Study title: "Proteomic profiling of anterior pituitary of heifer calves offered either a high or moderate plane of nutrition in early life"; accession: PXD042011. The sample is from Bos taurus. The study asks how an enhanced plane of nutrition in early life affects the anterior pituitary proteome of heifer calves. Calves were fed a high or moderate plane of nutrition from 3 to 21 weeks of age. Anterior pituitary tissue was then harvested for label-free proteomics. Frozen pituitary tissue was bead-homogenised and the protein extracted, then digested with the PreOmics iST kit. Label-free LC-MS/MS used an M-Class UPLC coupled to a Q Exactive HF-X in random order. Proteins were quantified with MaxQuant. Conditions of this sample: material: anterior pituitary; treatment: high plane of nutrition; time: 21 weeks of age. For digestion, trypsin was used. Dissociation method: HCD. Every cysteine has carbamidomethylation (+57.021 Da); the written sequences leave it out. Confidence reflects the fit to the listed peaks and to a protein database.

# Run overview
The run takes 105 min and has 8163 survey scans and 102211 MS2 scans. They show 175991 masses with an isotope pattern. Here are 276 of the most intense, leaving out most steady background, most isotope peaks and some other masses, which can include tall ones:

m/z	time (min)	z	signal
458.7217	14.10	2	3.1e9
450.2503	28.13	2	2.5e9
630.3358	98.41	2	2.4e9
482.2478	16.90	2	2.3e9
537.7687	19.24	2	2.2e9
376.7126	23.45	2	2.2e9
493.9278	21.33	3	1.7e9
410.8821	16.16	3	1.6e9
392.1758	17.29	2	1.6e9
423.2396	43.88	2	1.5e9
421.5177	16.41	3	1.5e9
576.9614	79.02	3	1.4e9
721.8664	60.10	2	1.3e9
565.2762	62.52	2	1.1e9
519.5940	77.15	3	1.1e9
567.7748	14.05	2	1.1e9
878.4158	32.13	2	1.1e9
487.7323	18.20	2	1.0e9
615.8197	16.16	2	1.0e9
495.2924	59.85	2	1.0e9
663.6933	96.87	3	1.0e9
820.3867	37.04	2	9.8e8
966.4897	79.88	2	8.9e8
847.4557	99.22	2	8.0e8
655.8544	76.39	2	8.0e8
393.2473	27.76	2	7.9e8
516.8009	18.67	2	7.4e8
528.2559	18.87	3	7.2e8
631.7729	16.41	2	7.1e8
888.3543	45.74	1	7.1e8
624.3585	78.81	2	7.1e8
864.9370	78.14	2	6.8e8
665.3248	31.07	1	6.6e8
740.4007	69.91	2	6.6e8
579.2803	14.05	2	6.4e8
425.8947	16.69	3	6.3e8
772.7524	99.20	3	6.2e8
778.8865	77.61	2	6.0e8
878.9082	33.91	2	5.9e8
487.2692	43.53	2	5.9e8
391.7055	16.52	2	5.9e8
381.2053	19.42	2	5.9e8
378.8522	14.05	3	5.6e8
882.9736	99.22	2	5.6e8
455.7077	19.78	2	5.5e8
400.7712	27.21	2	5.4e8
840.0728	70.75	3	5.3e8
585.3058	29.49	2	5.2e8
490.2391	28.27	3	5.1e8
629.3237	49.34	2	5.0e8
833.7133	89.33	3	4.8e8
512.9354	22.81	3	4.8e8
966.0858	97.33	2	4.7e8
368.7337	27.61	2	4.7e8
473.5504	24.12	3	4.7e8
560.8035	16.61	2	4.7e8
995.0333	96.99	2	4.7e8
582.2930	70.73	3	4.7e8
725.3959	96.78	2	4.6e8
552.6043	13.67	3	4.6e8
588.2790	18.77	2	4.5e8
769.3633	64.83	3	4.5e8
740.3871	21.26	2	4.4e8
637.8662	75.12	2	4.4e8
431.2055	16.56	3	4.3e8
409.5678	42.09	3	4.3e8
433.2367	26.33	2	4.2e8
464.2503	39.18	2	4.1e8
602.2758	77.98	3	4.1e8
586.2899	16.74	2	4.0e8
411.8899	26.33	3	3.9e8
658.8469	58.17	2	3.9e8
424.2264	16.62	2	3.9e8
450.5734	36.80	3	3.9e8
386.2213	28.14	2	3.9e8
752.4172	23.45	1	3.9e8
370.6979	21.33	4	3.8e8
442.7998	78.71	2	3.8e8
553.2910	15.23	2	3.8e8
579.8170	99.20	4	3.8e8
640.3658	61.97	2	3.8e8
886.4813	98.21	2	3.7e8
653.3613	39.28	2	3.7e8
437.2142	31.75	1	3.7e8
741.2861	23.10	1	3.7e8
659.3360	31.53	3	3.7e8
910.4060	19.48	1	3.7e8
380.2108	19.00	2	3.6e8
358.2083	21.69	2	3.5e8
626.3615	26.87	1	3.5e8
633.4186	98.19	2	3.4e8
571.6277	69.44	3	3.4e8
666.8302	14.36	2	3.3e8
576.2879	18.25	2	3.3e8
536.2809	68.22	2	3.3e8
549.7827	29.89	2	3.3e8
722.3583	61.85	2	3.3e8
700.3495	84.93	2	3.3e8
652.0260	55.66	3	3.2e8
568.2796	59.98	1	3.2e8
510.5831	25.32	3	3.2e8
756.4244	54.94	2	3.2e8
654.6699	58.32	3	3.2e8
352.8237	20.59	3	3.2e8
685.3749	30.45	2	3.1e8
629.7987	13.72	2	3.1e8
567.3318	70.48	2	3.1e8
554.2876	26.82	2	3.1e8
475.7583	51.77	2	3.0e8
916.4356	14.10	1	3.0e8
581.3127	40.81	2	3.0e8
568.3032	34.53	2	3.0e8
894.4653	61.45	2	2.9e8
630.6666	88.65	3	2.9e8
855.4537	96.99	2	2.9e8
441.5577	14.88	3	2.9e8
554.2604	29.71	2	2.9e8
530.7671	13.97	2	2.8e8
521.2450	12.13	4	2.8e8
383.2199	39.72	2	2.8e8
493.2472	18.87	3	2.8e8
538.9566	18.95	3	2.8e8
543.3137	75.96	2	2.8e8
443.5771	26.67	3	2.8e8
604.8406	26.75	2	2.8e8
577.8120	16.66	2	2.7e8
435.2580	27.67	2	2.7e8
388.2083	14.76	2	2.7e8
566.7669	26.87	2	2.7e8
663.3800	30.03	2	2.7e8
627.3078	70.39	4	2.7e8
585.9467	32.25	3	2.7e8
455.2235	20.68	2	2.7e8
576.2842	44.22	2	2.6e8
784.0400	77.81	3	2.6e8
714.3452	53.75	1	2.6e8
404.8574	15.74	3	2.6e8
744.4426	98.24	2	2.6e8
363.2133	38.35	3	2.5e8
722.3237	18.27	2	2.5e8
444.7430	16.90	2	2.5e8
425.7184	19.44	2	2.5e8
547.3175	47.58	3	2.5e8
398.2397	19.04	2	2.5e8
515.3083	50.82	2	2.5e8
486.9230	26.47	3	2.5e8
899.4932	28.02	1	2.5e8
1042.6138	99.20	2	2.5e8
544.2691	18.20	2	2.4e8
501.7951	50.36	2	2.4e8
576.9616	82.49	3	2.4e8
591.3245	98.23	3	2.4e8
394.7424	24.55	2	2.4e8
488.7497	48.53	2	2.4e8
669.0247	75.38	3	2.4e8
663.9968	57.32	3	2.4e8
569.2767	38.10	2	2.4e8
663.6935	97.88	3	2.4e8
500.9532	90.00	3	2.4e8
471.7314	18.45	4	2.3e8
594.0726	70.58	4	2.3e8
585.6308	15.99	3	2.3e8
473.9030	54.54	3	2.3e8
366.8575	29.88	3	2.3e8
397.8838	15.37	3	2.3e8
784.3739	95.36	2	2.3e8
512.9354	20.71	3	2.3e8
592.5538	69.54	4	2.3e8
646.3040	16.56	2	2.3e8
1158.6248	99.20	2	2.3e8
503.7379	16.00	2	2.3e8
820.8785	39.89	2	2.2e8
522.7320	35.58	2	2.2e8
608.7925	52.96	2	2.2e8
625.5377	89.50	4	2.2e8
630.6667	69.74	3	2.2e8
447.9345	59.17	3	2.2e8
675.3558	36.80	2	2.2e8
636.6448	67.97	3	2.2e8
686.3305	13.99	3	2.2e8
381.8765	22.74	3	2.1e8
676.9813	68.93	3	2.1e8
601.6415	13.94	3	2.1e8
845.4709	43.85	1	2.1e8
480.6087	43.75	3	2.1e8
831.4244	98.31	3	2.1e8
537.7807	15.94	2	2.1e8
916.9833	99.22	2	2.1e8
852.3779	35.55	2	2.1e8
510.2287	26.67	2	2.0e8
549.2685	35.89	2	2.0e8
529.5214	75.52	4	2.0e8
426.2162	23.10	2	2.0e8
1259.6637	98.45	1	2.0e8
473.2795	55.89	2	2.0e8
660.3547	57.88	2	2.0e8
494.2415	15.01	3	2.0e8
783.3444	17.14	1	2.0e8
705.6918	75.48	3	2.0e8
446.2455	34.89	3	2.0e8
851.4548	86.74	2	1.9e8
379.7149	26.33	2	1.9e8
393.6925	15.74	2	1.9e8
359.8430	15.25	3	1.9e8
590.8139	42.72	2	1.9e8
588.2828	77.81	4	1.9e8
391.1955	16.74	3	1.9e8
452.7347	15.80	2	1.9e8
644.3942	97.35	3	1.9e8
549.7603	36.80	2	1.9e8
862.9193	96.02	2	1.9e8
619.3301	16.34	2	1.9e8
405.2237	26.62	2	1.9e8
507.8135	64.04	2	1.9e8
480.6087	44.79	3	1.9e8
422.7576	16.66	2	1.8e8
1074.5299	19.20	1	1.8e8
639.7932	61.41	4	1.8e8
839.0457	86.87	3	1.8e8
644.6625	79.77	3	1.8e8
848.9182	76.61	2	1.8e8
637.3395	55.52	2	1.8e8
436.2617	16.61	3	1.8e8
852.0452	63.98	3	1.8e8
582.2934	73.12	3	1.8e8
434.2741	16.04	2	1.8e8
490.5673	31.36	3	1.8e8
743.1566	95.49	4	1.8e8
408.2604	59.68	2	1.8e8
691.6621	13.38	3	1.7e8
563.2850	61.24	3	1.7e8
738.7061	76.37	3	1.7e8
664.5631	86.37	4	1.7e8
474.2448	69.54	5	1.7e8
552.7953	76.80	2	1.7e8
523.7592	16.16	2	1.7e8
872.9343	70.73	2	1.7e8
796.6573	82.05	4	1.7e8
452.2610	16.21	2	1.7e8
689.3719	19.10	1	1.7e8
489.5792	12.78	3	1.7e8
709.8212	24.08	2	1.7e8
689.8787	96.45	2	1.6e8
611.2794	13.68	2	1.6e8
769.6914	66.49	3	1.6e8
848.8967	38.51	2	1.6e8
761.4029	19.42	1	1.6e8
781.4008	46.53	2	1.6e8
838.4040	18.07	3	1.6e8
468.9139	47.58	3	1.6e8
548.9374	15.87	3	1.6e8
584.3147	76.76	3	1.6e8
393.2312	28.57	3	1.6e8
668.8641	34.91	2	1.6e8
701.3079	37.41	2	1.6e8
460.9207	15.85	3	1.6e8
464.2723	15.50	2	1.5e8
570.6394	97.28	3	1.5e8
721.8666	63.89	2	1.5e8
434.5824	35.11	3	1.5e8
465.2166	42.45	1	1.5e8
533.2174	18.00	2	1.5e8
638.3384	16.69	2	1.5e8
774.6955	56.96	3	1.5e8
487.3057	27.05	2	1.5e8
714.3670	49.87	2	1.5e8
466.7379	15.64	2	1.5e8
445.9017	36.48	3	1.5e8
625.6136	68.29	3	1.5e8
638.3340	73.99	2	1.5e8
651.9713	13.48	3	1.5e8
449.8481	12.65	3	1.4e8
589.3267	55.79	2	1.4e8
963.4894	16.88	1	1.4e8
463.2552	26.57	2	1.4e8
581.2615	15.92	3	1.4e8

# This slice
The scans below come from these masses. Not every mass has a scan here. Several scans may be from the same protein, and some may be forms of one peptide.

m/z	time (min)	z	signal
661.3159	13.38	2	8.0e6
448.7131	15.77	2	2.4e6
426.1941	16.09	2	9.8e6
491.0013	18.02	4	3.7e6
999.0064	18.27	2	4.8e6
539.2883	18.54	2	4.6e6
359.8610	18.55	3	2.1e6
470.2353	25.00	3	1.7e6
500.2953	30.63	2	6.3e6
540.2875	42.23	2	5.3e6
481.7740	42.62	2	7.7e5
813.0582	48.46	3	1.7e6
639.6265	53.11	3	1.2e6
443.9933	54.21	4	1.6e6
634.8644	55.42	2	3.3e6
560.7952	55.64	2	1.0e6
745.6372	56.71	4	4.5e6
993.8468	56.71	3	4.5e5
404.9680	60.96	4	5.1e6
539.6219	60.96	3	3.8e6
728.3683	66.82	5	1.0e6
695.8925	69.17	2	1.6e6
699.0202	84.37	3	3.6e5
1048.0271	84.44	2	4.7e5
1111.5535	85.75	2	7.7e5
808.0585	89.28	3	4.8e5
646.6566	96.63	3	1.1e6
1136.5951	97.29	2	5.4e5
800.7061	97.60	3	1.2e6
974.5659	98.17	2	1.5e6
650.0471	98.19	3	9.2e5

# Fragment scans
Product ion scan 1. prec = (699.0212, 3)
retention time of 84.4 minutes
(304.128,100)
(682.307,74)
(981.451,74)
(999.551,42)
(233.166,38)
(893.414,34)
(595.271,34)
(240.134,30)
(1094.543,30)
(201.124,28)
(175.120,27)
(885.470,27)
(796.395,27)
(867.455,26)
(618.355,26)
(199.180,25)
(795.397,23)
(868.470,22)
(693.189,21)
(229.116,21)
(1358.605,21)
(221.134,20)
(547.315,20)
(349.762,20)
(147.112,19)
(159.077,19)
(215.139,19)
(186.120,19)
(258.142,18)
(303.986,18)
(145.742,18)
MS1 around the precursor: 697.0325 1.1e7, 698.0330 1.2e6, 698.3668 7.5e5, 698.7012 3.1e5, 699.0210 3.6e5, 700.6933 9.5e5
Candidate: GTVIVLGAGDTAFDCATSALR 90%
Protein: Dihydropyrimidine dehydrogenase [NADP(+)] (DPYD, Q28007)
Matched peaks:
b2: 159.077
y1: 175.120
b3-H2O: 240.134
b3: 258.142
y5: 547.315
y6: 618.355
y8: 893.414

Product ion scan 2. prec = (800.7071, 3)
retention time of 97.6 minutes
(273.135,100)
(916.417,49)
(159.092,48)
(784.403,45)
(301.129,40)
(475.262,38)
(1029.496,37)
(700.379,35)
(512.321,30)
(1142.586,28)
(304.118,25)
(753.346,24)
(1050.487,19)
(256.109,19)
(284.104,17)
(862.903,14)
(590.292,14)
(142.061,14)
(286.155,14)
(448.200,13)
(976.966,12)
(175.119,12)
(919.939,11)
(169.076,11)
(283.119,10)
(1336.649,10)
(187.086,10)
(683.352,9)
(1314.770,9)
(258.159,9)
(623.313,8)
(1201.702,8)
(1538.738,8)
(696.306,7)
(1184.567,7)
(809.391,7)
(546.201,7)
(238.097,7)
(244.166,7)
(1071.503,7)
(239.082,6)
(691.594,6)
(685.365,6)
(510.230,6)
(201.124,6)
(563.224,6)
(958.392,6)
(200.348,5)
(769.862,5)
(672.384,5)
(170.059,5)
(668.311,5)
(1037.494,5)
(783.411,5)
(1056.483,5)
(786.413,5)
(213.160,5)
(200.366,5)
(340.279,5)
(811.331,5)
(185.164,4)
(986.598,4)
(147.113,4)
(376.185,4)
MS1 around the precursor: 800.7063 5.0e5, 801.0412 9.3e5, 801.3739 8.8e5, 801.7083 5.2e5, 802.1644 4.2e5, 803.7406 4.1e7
Candidate: NWFDLWSDGHLIYYDAQTR 99%
Protein: Pleckstrin homology domain containing B2 (LOC132345923, A0AAA9SE11)
Matched peaks:
immonium W: 159.092
y1: 175.119
y2-H2O: 258.159
a2: 273.135
b2-H2O: 283.119
b2-NH3: 284.104
b2: 301.129
internal-FDL: 376.185
b3: 448.200
y4: 475.262
b4-NH3: 546.201
b4: 563.224
y5: 590.292
y6: 753.346
y13^2: 769.862
y14^2: 862.903
y7: 916.417
y16^2: 976.966
y8: 1029.496
y17^2: 1050.487
y9: 1142.586
y11: 1336.649
y13: 1538.738

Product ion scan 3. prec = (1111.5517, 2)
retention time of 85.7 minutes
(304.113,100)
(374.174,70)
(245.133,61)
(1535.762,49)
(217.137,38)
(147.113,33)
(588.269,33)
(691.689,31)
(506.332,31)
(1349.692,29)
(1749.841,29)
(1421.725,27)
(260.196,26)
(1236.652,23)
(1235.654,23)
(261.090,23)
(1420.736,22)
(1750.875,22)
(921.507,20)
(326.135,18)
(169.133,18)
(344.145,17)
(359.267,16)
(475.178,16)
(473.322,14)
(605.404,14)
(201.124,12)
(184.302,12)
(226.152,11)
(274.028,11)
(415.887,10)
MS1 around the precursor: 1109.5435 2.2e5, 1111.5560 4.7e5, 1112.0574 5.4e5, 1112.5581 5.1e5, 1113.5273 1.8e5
Candidate: IMEVDVDANSLNSNDVFVLK 99%
Protein: Scinderin (SCIN, Q28046)
Matched peaks:
y1: 147.113
internal-SL: 201.124
a2: 217.137
b2: 245.133
y2: 260.196
internal-ME: 261.090
internal-EVD-H2O: 326.135
internal-EVD: 344.145
y3: 359.267
b3: 374.174
y4: 506.332
b5: 588.269
y5: 605.404
y8: 921.507
y11: 1235.654
y11+i: 1236.652
y12: 1349.692
y13: 1420.736
y14: 1535.762
y16: 1749.841

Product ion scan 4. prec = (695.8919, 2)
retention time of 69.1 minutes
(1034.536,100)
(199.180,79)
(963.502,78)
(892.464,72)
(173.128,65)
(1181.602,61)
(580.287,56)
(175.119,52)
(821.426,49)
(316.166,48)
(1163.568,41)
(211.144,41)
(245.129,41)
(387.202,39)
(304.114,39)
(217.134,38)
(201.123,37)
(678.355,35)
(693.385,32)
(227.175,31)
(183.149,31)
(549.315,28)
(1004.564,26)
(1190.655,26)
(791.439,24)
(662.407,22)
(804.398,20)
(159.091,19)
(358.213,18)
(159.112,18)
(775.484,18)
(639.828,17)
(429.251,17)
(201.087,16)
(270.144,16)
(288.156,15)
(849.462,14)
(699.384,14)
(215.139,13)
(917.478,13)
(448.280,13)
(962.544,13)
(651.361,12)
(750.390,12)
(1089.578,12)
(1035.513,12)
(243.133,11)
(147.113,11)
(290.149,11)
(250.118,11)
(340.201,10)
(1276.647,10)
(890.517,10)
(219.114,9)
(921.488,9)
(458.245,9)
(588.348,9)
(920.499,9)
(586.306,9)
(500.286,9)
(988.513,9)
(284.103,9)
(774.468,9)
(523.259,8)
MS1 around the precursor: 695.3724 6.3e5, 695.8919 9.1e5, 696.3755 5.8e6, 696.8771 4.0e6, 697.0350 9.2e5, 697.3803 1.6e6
Candidate: SLSVNDITLSTLK 99%
Protein: Dihydropyrimidine dehydrogenase [NADP(+)] (DPYD, Q28007)
Matched peaks:
y1: 147.113
a2: 173.128
b2: 201.123
b3-H2O: 270.144
b3: 288.156
y4: 448.280
y6: 662.407
y7: 775.484
y8: 890.517
y9: 1004.564
y11: 1190.655
Further peaks fit a co-eluting peptide: LPFAAAQIGNSFR, 2+, precursor 696.38. Ions: y1 175.119, b2 211.144, b3 358.213, b4 429.251, b5 500.286, y4 523.259, y5 580.287, b7 699.384, y7 821.426, y8 892.464, y9 963.502, y10 1034.536, y11 1181.602

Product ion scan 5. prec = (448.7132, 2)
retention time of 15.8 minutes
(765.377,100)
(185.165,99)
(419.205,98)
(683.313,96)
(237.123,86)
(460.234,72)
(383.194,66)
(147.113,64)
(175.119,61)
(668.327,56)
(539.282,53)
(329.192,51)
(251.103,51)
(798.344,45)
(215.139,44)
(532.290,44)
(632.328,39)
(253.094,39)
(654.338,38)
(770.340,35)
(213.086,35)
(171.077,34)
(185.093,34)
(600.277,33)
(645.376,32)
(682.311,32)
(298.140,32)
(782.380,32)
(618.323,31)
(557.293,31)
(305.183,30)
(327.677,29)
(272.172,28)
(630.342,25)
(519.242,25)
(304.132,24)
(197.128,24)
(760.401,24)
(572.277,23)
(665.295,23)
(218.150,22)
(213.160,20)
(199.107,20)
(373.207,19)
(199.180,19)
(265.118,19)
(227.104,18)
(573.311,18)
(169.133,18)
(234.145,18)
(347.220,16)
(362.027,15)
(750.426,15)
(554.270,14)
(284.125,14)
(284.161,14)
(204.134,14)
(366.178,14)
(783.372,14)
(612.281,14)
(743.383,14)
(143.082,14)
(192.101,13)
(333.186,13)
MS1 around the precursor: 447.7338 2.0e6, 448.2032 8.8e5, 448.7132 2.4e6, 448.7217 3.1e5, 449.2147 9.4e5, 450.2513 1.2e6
Candidate: MPEAYSAK 99%
Protein: Dihydropyrimidine dehydrogenase [NADP(+)] (DPYD, Q28007)
Matched peaks:
y1: 147.113
y2: 218.150
y3: 305.183
y7^2: 383.194
y5: 539.282
y6: 668.327
y7: 765.377

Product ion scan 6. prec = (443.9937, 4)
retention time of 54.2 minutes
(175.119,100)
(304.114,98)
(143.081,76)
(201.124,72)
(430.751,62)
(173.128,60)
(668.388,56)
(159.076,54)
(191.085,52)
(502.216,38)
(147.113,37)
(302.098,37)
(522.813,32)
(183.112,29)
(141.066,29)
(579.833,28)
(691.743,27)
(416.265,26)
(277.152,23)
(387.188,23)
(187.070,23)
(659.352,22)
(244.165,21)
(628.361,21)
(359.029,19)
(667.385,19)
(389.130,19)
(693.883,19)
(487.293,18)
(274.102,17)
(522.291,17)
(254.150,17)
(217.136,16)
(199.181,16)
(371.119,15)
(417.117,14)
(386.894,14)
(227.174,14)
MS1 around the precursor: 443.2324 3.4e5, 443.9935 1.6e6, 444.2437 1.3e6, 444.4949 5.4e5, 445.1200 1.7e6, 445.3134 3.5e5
Candidate: LSADDLNALIAHAHRR 99%
Protein: MICOS complex subunit MIC60 (IMMT, F1MXX0)
Matched peaks:
internal-SA-H2O: 141.066
internal-SA: 159.076
a2: 173.128
y1: 175.119
b2-H2O: 183.112
internal-AD: 187.070
internal-LI-CO: 199.181
b2: 201.124
internal-LI: 227.174
a3: 244.165
b3-H2O: 254.150
internal-SAD: 274.102
internal-ADD: 302.098
y10^3: 386.894
b4: 387.188
internal-SADD: 389.130
y7^2: 430.751
y8^2: 487.293
b5: 502.216
y4-NH3: 522.291
y9^2: 522.813
y10^2: 579.833
y5-NH3: 659.352
y12^2: 693.883

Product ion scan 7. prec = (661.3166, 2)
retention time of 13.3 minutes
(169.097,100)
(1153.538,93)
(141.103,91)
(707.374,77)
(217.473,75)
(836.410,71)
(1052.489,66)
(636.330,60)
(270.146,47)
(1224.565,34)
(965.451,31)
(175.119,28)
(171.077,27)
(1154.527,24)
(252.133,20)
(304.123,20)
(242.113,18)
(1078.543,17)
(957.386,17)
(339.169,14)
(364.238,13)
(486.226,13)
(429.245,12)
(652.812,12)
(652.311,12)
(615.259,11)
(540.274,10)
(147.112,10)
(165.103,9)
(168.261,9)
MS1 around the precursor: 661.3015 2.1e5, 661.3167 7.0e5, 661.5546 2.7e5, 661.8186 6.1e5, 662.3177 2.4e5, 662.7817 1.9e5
Candidate: PATSEEASSTSVR 99%
Protein: MICOS complex subunit MIC60 (IMMT, F1MXX0)
Matched peaks:
a2: 141.103
b2: 169.097
y1: 175.119
b3-H2O: 252.133
b3: 270.146
b4-H2O: 339.169
b5: 486.226
b6: 615.259
y6: 636.330
precursor-H2O^2: 652.311
precursor-NH3^2: 652.812
y7: 707.374
y8: 836.410
y9: 965.451
y10: 1052.489
y11: 1153.538
y12: 1224.565

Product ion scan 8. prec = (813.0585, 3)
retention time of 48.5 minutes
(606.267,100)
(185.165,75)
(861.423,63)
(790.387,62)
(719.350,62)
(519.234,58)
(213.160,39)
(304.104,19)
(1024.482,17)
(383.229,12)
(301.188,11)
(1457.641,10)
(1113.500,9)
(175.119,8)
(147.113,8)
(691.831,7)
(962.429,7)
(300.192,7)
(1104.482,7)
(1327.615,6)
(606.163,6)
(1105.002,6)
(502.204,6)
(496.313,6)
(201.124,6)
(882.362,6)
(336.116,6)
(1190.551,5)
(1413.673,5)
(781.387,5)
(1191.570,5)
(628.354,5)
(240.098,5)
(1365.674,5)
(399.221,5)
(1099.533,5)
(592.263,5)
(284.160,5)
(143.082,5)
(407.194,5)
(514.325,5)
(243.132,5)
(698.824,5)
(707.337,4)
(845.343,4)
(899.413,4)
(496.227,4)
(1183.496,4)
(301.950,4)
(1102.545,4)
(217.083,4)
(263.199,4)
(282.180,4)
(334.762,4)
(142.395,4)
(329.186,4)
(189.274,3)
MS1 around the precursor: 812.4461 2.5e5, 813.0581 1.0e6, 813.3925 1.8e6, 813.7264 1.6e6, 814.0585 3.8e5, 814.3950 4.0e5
Candidate: VLSTINTNHMSNTYAAISPCSR 99%
Protein: Transducin beta-like protein 2 (TBL2, Q0P5H6)
Matched peaks:
internal-AA: 143.082
y1: 175.119
a2: 185.165
internal-LS: 201.124
b2: 213.160
b3-H2O: 282.180
b3: 300.192
b4-H2O: 383.229
internal-TYAA: 407.194
b5-H2O: 496.313
y4-NH3: 502.204
b5: 514.325
y4: 519.234
y5: 606.267
b13-NH3^2: 698.824
b13^2: 707.337
y6: 719.350
y7: 790.387
y8: 861.423
y17^2: 962.429
y9: 1024.482
y20-NH3^2: 1104.482
b13: 1413.673
y13: 1457.641

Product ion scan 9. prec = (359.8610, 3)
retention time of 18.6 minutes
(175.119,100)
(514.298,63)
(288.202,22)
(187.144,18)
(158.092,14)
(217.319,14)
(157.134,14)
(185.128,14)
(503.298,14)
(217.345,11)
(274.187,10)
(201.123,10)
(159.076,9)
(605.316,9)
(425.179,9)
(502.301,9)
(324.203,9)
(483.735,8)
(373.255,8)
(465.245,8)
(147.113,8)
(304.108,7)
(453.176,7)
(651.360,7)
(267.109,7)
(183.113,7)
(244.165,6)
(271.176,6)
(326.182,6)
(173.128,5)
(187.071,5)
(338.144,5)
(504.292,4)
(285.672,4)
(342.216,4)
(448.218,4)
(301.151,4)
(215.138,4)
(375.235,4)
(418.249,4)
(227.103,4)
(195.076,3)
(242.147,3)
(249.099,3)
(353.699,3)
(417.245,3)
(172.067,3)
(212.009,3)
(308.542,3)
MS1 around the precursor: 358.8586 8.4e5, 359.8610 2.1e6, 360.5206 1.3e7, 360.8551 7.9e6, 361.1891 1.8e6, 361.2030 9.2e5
Candidate: KGDFQEVVR 99%
Protein: Transducin beta-like protein 2 (TBL2, Q0P5H6)
Matched peaks:
y1-NH3: 158.092
y1: 175.119
y2: 274.187
b3: 301.151
y3: 373.255
b4: 448.218
y4: 502.301

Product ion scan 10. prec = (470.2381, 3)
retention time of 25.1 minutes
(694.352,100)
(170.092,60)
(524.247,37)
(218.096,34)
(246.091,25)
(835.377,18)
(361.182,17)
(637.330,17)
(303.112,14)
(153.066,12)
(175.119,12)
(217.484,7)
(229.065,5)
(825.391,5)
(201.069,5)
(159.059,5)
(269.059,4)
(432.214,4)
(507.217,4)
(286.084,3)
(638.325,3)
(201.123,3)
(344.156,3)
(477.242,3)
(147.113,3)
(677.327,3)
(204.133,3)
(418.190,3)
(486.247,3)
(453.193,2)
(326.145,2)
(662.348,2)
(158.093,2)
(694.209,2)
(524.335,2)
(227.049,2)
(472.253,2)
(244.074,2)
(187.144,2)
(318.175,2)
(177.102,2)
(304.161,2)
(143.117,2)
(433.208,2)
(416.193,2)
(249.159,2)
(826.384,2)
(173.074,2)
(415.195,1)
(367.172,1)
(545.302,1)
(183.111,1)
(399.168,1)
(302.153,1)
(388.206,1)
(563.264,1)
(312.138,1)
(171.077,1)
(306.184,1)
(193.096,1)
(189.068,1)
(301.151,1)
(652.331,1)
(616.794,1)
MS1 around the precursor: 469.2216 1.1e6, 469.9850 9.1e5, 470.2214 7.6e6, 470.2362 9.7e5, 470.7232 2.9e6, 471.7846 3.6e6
Candidate: no reliable match

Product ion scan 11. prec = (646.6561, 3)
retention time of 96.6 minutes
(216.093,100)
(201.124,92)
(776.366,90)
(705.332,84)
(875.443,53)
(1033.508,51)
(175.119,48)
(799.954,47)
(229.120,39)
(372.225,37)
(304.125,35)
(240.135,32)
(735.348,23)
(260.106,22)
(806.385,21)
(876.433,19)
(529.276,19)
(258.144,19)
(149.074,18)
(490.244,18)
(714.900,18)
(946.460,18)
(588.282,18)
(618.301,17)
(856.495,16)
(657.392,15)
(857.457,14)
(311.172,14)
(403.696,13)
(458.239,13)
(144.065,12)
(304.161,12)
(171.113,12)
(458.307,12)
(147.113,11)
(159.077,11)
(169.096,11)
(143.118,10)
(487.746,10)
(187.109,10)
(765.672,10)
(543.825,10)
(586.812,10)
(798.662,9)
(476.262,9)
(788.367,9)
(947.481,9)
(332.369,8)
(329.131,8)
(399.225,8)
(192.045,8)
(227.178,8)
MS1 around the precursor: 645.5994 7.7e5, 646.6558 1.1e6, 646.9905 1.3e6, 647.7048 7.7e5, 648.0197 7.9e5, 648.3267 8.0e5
Candidate: MQSVAAFAVSAVASQWER 99%
Protein: Oxysterol-binding protein (OSBPL2, E1BL67)
Matched peaks:
y1: 175.119
internal-SVA-H2O: 240.135
internal-SVA: 258.144
b2: 260.106
y2: 304.161
b3-H2O: 329.131
y3: 490.244
b6: 588.282
y4: 618.301
y5: 705.332
b7: 735.348
y6: 776.366
b8-H2O: 788.367
b8: 806.385
y7: 875.443
y8: 946.460
y9: 1033.508

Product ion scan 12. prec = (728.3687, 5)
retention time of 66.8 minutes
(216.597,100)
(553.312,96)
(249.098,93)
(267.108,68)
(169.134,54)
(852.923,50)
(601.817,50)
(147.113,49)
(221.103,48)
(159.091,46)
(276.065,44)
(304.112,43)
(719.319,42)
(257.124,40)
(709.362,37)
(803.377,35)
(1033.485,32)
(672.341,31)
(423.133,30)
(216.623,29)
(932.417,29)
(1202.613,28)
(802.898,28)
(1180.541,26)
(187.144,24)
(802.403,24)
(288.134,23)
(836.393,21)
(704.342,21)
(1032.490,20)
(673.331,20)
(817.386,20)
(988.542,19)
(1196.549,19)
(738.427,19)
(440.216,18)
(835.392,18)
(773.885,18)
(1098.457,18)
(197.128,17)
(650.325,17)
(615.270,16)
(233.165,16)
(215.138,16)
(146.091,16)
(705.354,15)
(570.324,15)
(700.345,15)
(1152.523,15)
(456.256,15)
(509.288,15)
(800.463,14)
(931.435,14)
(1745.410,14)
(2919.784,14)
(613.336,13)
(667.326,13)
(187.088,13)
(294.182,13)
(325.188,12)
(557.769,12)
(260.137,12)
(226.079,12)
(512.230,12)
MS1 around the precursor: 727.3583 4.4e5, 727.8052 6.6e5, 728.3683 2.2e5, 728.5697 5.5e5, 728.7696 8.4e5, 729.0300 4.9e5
Candidate: GAQPVQDVQLHVFDANTLTWSQPETHGKPPSPR 90%
Protein: Rab9 effector protein with kelch motifs (RABEPK, Q5EA50)
Matched peaks:
immonium W: 159.091
b3: 257.124
internal-QPV: 325.188
internal-PVQD: 440.216
y4: 456.256
y5: 553.312
y11^2: 601.817
internal-PETHGK: 650.325
y13^2: 709.362
y7: 738.427
y14^2: 802.403
y14^2+i: 802.898
y15^2: 852.923

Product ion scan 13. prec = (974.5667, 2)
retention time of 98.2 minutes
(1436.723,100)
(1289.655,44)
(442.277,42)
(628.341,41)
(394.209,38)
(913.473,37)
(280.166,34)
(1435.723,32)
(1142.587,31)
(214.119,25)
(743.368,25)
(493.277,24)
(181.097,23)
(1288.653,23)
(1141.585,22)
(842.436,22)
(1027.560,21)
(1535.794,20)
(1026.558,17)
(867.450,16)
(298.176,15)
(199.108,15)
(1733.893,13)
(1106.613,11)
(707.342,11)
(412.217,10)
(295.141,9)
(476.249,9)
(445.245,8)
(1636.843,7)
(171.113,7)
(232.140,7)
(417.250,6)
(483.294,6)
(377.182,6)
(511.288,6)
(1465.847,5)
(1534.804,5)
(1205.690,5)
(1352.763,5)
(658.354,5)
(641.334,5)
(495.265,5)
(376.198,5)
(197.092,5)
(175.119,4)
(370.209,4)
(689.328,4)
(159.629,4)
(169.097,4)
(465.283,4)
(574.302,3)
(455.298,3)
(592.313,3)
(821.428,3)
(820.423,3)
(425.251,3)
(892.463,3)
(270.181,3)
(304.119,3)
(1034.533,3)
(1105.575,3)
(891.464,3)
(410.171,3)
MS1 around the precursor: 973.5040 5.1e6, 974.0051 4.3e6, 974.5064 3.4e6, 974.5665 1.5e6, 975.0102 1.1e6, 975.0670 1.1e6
Candidate: IAGAGILFVGGGIGGTILYAK 90%
Protein: MICOS complex subunit MIC60 (IMMT, F1MXX0)
Matched peaks:
b5: 370.209
a6: 455.298
b6-H2O: 465.283
b6: 483.294
y12: 1106.613
y13: 1205.690
y14: 1352.763
y15: 1465.847
Further peaks fit a co-eluting peptide: VNPTVFFDIAVDGEPLGR, 2+, precursor 973.50. Ions: y1 175.119, b2 214.119, y2 232.140, b4 412.217, y4 442.277, b5 511.288, y6 628.341, b6 658.354, y7 743.368, y8 842.436, y9 913.473, y10 1026.558, y11 1141.585, y12 1288.653, y13 1435.723, y14 1534.804

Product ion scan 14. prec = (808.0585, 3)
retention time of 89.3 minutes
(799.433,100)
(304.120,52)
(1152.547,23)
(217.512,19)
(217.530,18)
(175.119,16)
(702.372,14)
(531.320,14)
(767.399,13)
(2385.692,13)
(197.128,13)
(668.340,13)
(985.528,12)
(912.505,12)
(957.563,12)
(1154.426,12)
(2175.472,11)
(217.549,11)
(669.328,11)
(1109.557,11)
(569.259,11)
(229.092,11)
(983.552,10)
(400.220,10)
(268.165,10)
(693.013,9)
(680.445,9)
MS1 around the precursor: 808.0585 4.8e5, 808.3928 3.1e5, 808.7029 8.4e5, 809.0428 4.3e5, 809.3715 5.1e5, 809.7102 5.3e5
Candidate: ASCSDSEFAQALTAALPPESLTR 90%
Protein: MICOS complex subunit MIC60 (IMMT, F1MXX0)
Matched peaks:
y1: 175.119
y7^2: 400.220
y6: 702.372
y7: 799.433
y8: 912.505
y9: 983.552
b11: 1154.426

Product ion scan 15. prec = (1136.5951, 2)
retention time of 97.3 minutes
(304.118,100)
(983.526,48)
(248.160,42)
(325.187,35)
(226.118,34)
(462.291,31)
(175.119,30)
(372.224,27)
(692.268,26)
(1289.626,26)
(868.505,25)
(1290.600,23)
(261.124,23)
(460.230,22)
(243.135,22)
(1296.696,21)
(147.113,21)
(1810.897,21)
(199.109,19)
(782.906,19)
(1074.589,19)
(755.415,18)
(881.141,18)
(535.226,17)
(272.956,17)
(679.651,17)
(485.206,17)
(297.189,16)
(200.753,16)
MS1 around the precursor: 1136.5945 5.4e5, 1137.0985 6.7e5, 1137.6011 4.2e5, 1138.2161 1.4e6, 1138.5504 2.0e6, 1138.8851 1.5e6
Candidate: RTPMGIVLDALEQQEETITK 90%
Protein: PRA1 family protein 3 (ARL6IP5, Q5E9M1)
Matched peaks:
y1: 147.113
y2: 248.160
y4: 462.291
b7: 755.415
b8: 868.505
b9: 983.526
b12: 1296.696
b16: 1810.897

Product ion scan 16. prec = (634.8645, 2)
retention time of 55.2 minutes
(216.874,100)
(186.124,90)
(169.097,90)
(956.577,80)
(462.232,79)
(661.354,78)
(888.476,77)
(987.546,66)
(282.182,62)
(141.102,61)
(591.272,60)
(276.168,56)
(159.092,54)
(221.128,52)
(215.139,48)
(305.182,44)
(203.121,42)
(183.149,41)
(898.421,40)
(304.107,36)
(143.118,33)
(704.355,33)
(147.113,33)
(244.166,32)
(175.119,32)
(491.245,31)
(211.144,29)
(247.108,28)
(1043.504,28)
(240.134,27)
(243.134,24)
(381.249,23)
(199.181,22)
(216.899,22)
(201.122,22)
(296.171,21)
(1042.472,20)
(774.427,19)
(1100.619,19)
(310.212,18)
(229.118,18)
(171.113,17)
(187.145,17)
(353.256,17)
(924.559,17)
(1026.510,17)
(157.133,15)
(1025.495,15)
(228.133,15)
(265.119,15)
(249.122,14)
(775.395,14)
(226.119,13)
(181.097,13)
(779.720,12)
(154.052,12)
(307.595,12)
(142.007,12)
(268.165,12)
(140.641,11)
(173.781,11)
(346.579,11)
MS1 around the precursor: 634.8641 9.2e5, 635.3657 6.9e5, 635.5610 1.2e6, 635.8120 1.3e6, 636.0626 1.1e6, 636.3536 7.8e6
Candidate: APIVNIGIADTGK 99%
Protein: Transducin beta-like protein 2 (TBL2, Q0P5H6)
Matched peaks:
a2: 141.102
y1: 147.113
b2: 169.097
y2-H2O: 186.124
b3: 282.182
y3: 305.182
internal-PIV: 310.212
a4: 353.256
b4: 381.249
y5: 491.245
y7: 661.354
y8: 774.427
y9: 888.476
y10: 987.546
y11: 1100.619

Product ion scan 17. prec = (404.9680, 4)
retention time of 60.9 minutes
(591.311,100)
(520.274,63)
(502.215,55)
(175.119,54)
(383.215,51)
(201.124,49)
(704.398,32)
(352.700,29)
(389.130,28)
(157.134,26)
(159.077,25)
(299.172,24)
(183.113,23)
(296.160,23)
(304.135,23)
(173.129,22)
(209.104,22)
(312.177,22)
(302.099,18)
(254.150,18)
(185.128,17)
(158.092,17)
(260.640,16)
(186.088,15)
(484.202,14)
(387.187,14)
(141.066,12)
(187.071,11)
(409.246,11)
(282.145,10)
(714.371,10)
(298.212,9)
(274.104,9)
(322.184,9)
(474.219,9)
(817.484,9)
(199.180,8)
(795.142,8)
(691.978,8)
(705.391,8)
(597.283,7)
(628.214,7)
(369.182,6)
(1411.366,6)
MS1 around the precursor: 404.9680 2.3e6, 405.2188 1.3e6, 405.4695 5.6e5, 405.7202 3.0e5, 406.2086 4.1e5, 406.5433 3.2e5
Compared with scan 6, this peptide measures about 156.10 Da lighter. Recurring here: scan 6's b2, b4, b5 and y1. Shifted by that mass, divided by the ion's charge: scan 6's y7^2 to 352.700 (y6^2 here), y8^2 to 409.246 (y7^2 here).
Candidate: LSADDLNALIAHAHR 99%
Protein: MICOS complex subunit MIC60 (IMMT, F1MXX0)
Matched peaks:
internal-SA-H2O: 141.066
internal-AL-CO: 157.134
y1-NH3: 158.092
internal-SA: 159.077
a2: 173.129
y1: 175.119
b2-H2O: 183.113
internal-AL: 185.128
internal-NA: 186.088
internal-AD: 187.071
b2: 201.124
internal-AH: 209.104
b3-H2O: 254.150
y4^2: 260.640
internal-SAD: 274.104
y5^2: 296.160
internal-ALI: 298.212
internal-LNA: 299.172
internal-ADD: 302.099
y2: 312.177
y6^2: 352.700
y3: 383.215
b4: 387.187
internal-SADD: 389.130
y7^2: 409.246
a5: 474.219
b5-H2O: 484.202
b5: 502.215
y4: 520.274
y5: 591.311
b6-H2O: 597.283
y6: 704.398
y7: 817.484

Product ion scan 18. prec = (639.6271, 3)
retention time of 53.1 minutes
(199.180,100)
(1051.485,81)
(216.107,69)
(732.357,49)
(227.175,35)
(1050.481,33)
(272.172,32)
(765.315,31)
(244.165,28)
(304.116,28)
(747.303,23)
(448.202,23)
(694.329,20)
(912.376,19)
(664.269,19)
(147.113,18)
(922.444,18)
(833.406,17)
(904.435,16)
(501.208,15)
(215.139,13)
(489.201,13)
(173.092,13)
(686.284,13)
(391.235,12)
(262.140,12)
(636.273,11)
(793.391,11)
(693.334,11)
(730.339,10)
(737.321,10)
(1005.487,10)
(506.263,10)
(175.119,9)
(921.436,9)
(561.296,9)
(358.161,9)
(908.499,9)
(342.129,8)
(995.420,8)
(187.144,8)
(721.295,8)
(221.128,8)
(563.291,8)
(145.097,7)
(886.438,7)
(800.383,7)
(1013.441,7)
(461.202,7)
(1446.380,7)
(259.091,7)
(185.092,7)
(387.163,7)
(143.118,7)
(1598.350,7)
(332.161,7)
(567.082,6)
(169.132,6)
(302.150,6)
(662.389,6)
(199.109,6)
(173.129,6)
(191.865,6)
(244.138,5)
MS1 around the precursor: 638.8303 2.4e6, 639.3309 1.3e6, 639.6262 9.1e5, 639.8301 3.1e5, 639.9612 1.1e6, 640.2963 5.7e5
Candidate: RDDGGYTFTATPEDFPK 99%
Protein: Transducin beta-like protein 2 (TBL2, Q0P5H6)
Matched peaks:
y1: 147.113
a2: 244.138
y2: 244.165
internal-PED: 342.129
b3: 387.163
y3: 391.235
internal-PEDF: 489.201
b5: 501.208
y4: 506.263
a6: 636.273
b6: 664.269
y6: 732.357
a7: 737.321
b7-H2O: 747.303
b7: 765.315
y7: 833.406
y8-H2O: 886.438
y8: 904.435
b8: 912.376
b9-H2O: 995.420
y9: 1005.487
b9: 1013.441

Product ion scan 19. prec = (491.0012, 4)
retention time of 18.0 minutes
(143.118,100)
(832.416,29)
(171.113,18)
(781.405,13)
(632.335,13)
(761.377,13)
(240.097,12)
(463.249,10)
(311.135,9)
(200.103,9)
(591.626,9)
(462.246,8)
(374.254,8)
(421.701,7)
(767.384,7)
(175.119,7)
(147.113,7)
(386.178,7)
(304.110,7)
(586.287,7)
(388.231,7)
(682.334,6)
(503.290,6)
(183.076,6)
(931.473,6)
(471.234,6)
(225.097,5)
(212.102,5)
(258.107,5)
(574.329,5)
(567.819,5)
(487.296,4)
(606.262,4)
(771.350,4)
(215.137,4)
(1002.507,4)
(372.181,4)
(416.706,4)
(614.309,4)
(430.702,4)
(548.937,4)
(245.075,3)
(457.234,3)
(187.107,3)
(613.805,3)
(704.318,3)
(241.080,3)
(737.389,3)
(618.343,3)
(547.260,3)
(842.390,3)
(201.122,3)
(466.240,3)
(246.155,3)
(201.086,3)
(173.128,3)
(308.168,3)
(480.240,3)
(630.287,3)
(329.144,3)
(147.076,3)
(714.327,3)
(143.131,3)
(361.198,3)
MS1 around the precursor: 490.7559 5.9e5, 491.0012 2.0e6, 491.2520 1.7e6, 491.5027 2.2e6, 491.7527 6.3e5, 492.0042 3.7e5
Candidate: GIEQAVHSHAVAEEEARK 99%
Protein: a variant or close relative of MICOS complex subunit MIC60 (IMMT, F1MXX0)
Matched peaks:
a2: 143.118
y1: 147.113
b2: 171.113
internal-AE-H2O: 183.076
internal-QA: 200.103
internal-AE: 201.086
internal-HS: 225.097
internal-EQ-H2O: 240.097
internal-EQ: 258.107
internal-AVH: 308.168
internal-EQA-H2O: 311.135
internal-EQA: 329.144
y6-H2O^2: 372.181
y3: 374.254
y7^2: 416.706
y8-H2O^2: 457.234
y8^2: 466.240
b9-H2O^2: 471.234
b9^2: 480.240
y4: 503.290
y11^2: 613.805
y5-H2O: 614.309
y5: 632.335
y12^2: 682.334
y6: 761.377
y14^2: 767.384
y7: 832.416
y8: 931.473
y9: 1002.507

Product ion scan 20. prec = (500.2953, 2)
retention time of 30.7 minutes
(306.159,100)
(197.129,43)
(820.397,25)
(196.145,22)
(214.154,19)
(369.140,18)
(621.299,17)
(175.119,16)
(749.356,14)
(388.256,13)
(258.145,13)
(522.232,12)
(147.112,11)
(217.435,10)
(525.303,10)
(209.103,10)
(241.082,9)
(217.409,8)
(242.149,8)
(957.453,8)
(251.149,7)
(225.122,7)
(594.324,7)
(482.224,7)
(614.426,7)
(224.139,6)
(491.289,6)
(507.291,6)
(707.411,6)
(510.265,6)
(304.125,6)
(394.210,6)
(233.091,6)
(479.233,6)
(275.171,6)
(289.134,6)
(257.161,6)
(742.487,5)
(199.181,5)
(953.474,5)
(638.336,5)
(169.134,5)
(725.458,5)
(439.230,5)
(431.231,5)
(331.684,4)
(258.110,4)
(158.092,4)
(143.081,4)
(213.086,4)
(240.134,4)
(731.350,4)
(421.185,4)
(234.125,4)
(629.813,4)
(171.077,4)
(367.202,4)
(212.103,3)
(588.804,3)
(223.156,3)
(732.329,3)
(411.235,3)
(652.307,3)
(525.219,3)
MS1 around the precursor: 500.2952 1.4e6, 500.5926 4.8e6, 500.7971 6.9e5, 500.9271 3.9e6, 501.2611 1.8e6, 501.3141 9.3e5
Candidate: QEQLLLQK 99%
Protein: Signal transducer and activator of transcription (STAT1, A0A3Q1ME65)
Matched peaks:
y1: 147.112
b2-NH3: 241.082
y2-H2O: 257.161
b2: 258.110
y2-NH3: 258.145
y2: 275.171
b3-NH3: 369.140
y3: 388.256
b4-NH3: 482.224
precursor-H2O^2: 491.289
b5-H2O: 594.324
y5: 614.426
b6-H2O: 707.411
y6-NH3: 725.458
y6: 742.487

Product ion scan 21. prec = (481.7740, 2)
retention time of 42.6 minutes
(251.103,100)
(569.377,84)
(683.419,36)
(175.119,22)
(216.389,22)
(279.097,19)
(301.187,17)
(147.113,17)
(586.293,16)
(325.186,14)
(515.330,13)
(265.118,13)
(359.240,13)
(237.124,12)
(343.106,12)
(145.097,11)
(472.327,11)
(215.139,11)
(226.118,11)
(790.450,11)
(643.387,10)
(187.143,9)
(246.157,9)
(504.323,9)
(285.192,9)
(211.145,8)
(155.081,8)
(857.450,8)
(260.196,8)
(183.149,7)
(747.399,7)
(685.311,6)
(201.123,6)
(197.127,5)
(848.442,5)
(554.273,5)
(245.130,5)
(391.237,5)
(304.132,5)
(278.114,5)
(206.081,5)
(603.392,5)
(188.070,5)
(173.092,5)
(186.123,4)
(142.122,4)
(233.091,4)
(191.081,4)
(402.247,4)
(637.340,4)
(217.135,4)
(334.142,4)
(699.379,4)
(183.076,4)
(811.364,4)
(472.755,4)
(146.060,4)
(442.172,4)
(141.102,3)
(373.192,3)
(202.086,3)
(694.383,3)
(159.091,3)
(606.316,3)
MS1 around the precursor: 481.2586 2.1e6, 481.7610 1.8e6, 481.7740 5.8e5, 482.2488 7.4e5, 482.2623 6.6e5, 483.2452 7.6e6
Candidate: TAFQLQVR 90%
Protein: Integrin beta-5 (ITGB5, P80747)
Matched peaks:
a2: 145.097
b2-H2O: 155.081
b2: 173.092
y1: 175.119
y3: 402.247
y4: 515.330
y5: 643.387
y6: 790.450
Further peaks fit a co-eluting peptide: DYNPLLAR, 2+, precursor 481.26. Ions: y2 246.157, b2 279.097, y3 359.240, y4 472.327, y5 569.377, y6 683.419

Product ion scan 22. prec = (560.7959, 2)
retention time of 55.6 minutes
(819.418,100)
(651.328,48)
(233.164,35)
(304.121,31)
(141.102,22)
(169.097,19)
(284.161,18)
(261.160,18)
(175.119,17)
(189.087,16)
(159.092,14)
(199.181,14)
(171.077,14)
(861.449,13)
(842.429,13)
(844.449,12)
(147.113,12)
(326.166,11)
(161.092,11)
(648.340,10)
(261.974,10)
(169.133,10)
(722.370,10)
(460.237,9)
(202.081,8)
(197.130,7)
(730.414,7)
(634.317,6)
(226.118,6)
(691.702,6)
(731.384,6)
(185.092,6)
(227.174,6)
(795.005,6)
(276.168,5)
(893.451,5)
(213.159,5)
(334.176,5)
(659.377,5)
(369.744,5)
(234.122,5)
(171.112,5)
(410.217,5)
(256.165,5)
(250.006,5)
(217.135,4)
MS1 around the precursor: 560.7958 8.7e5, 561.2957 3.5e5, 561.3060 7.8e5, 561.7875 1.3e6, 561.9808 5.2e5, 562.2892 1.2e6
Candidate: TSLPAPMFTR 99%
Protein: Oxysterol-binding protein (OSBPL2, E1BL67)
Matched peaks:
internal-PA-CO: 141.102
a2: 161.092
internal-PA: 169.097
b2-H2O: 171.077
y1: 175.119
b2: 189.087
y2: 276.168
b3-H2O: 284.161
y5^2: 326.166
y7^2: 410.217
y5: 651.328
y6: 722.370
y7: 819.418

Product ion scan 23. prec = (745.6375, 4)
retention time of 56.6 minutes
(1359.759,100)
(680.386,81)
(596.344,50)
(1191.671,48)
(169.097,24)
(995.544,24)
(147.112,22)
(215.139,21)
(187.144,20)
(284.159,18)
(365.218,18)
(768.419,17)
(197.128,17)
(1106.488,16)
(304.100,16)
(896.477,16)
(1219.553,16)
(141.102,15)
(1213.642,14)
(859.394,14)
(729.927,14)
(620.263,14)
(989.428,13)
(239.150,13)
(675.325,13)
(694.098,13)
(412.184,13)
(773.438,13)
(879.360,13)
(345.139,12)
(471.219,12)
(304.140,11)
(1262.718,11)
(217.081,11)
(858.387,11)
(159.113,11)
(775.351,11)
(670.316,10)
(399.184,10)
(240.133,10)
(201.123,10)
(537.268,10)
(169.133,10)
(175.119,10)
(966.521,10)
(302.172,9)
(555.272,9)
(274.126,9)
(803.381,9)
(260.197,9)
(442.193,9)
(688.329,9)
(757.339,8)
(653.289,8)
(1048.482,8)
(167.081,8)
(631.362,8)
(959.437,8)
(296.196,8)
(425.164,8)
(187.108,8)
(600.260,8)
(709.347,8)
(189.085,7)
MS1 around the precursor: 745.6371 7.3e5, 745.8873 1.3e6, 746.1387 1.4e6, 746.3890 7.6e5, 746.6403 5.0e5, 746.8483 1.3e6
Candidate: QKGDTSASTTAGDTLSVPAPVVQHEELIK 99%
Protein: MICOS complex subunit MIC60 (IMMT, F1MXX0)
Matched peaks:
internal-PA-CO: 141.102
y1: 147.112
internal-SV-CO: 159.113
internal-PA: 169.097
internal-VP-CO: 169.133
internal-SV: 187.108
y3^2: 187.144
internal-TS: 189.085
internal-VP: 197.128
internal-LS: 201.123
internal-TL: 215.139
internal-DT: 217.081
b2-H2O: 239.150
b2-NH3: 240.133
y2: 260.197
internal-SVP: 284.159
internal-PVV: 296.196
internal-TLS: 302.172
internal-TAGD: 345.139
internal-VPAP: 365.218
b4-NH3: 412.184
y10^2: 596.344
b6-NH3: 600.260
y5: 631.362
b7-H2O: 670.316
y12^2: 680.386
b7: 688.329
y13^2: 729.927
b8-H2O: 757.339
y6: 768.419
y14^2: 773.438
b8: 775.351
b9-H2O: 858.387
b9-NH3: 859.394
y7: 896.477
b10-H2O: 959.437
y18^2: 966.521
y8: 995.544
b11: 1048.482
y10: 1191.671
y11: 1262.718
y12: 1359.759

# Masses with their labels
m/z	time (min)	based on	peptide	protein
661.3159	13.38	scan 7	PATSEEASSTSVR	IMMT
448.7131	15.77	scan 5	MPEAYSAK	DPYD
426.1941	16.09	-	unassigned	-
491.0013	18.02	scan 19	GIEQAVHSHAVAEEEARK	a variant or close relative of IMMT
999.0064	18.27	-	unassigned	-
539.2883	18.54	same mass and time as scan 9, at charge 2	KGDFQEVVR	TBL2
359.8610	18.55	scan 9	KGDFQEVVR	TBL2
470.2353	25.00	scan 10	unassigned	-
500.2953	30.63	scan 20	QEQLLLQK	STAT1
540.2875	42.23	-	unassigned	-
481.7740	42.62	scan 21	TAFQLQVR	ITGB5
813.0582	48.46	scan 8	VLSTINTNHMSNTYAAISPCSR	TBL2
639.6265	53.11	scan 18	RDDGGYTFTATPEDFPK	TBL2
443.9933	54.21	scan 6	LSADDLNALIAHAHRR	IMMT
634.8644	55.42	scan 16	APIVNIGIADTGK	TBL2
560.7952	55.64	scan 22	TSLPAPMFTR	OSBPL2
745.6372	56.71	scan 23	QKGDTSASTTAGDTLSVPAPVVQHEELIK	IMMT
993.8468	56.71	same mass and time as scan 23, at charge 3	QKGDTSASTTAGDTLSVPAPVVQHEELIK	IMMT
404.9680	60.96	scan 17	LSADDLNALIAHAHR	IMMT
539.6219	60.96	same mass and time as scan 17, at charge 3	LSADDLNALIAHAHR	IMMT
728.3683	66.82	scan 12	GAQPVQDVQLHVFDANTLTWSQPETHGKPPSPR	RABEPK
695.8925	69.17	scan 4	SLSVNDITLSTLK	DPYD
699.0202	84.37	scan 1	GTVIVLGAGDTAFDCATSALR	DPYD
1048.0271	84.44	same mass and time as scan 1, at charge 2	GTVIVLGAGDTAFDCATSALR	DPYD
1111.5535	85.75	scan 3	IMEVDVDANSLNSNDVFVLK	SCIN
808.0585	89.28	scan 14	ASCSDSEFAQALTAALPPESLTR	IMMT
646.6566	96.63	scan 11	MQSVAAFAVSAVASQWER	OSBPL2
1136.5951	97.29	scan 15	RTPMGIVLDALEQQEETITK	ARL6IP5
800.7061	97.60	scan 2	NWFDLWSDGHLIYYDAQTR	Pleckstrin homology domain containing B2 (A0AAA9SE11)
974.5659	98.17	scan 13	IAGAGILFVGGGIGGTILYAK	IMMT
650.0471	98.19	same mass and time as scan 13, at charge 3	IAGAGILFVGGGIGGTILYAK	IMMT

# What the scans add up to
- Scans 1, 4 and 5: 3 peptides of Dihydropyrimidine dehydrogenase [NADP(+)] (DPYD, Q28007). These scans cover residues 182-189, 260-272 and 333-353 of its 1025 residues.
- Scans 6, 7, 13, 14, 17, 19 and 23: 7 peptides of MICOS complex subunit MIC60 (IMMT, F1MXX0) or of its close relatives.
- Scans 8, 9, 16 and 18: 4 peptides of Transducin beta-like protein 2 (TBL2, Q0P5H6). These scans cover residues 169-185, 189-201, 221-242 and 263-271 of its 446 residues.
- Scans 11 and 22: 2 peptides of Oxysterol-binding protein (OSBPL2, E1BL67). These scans cover residues 62-71 and 130-147 of its 480 residues.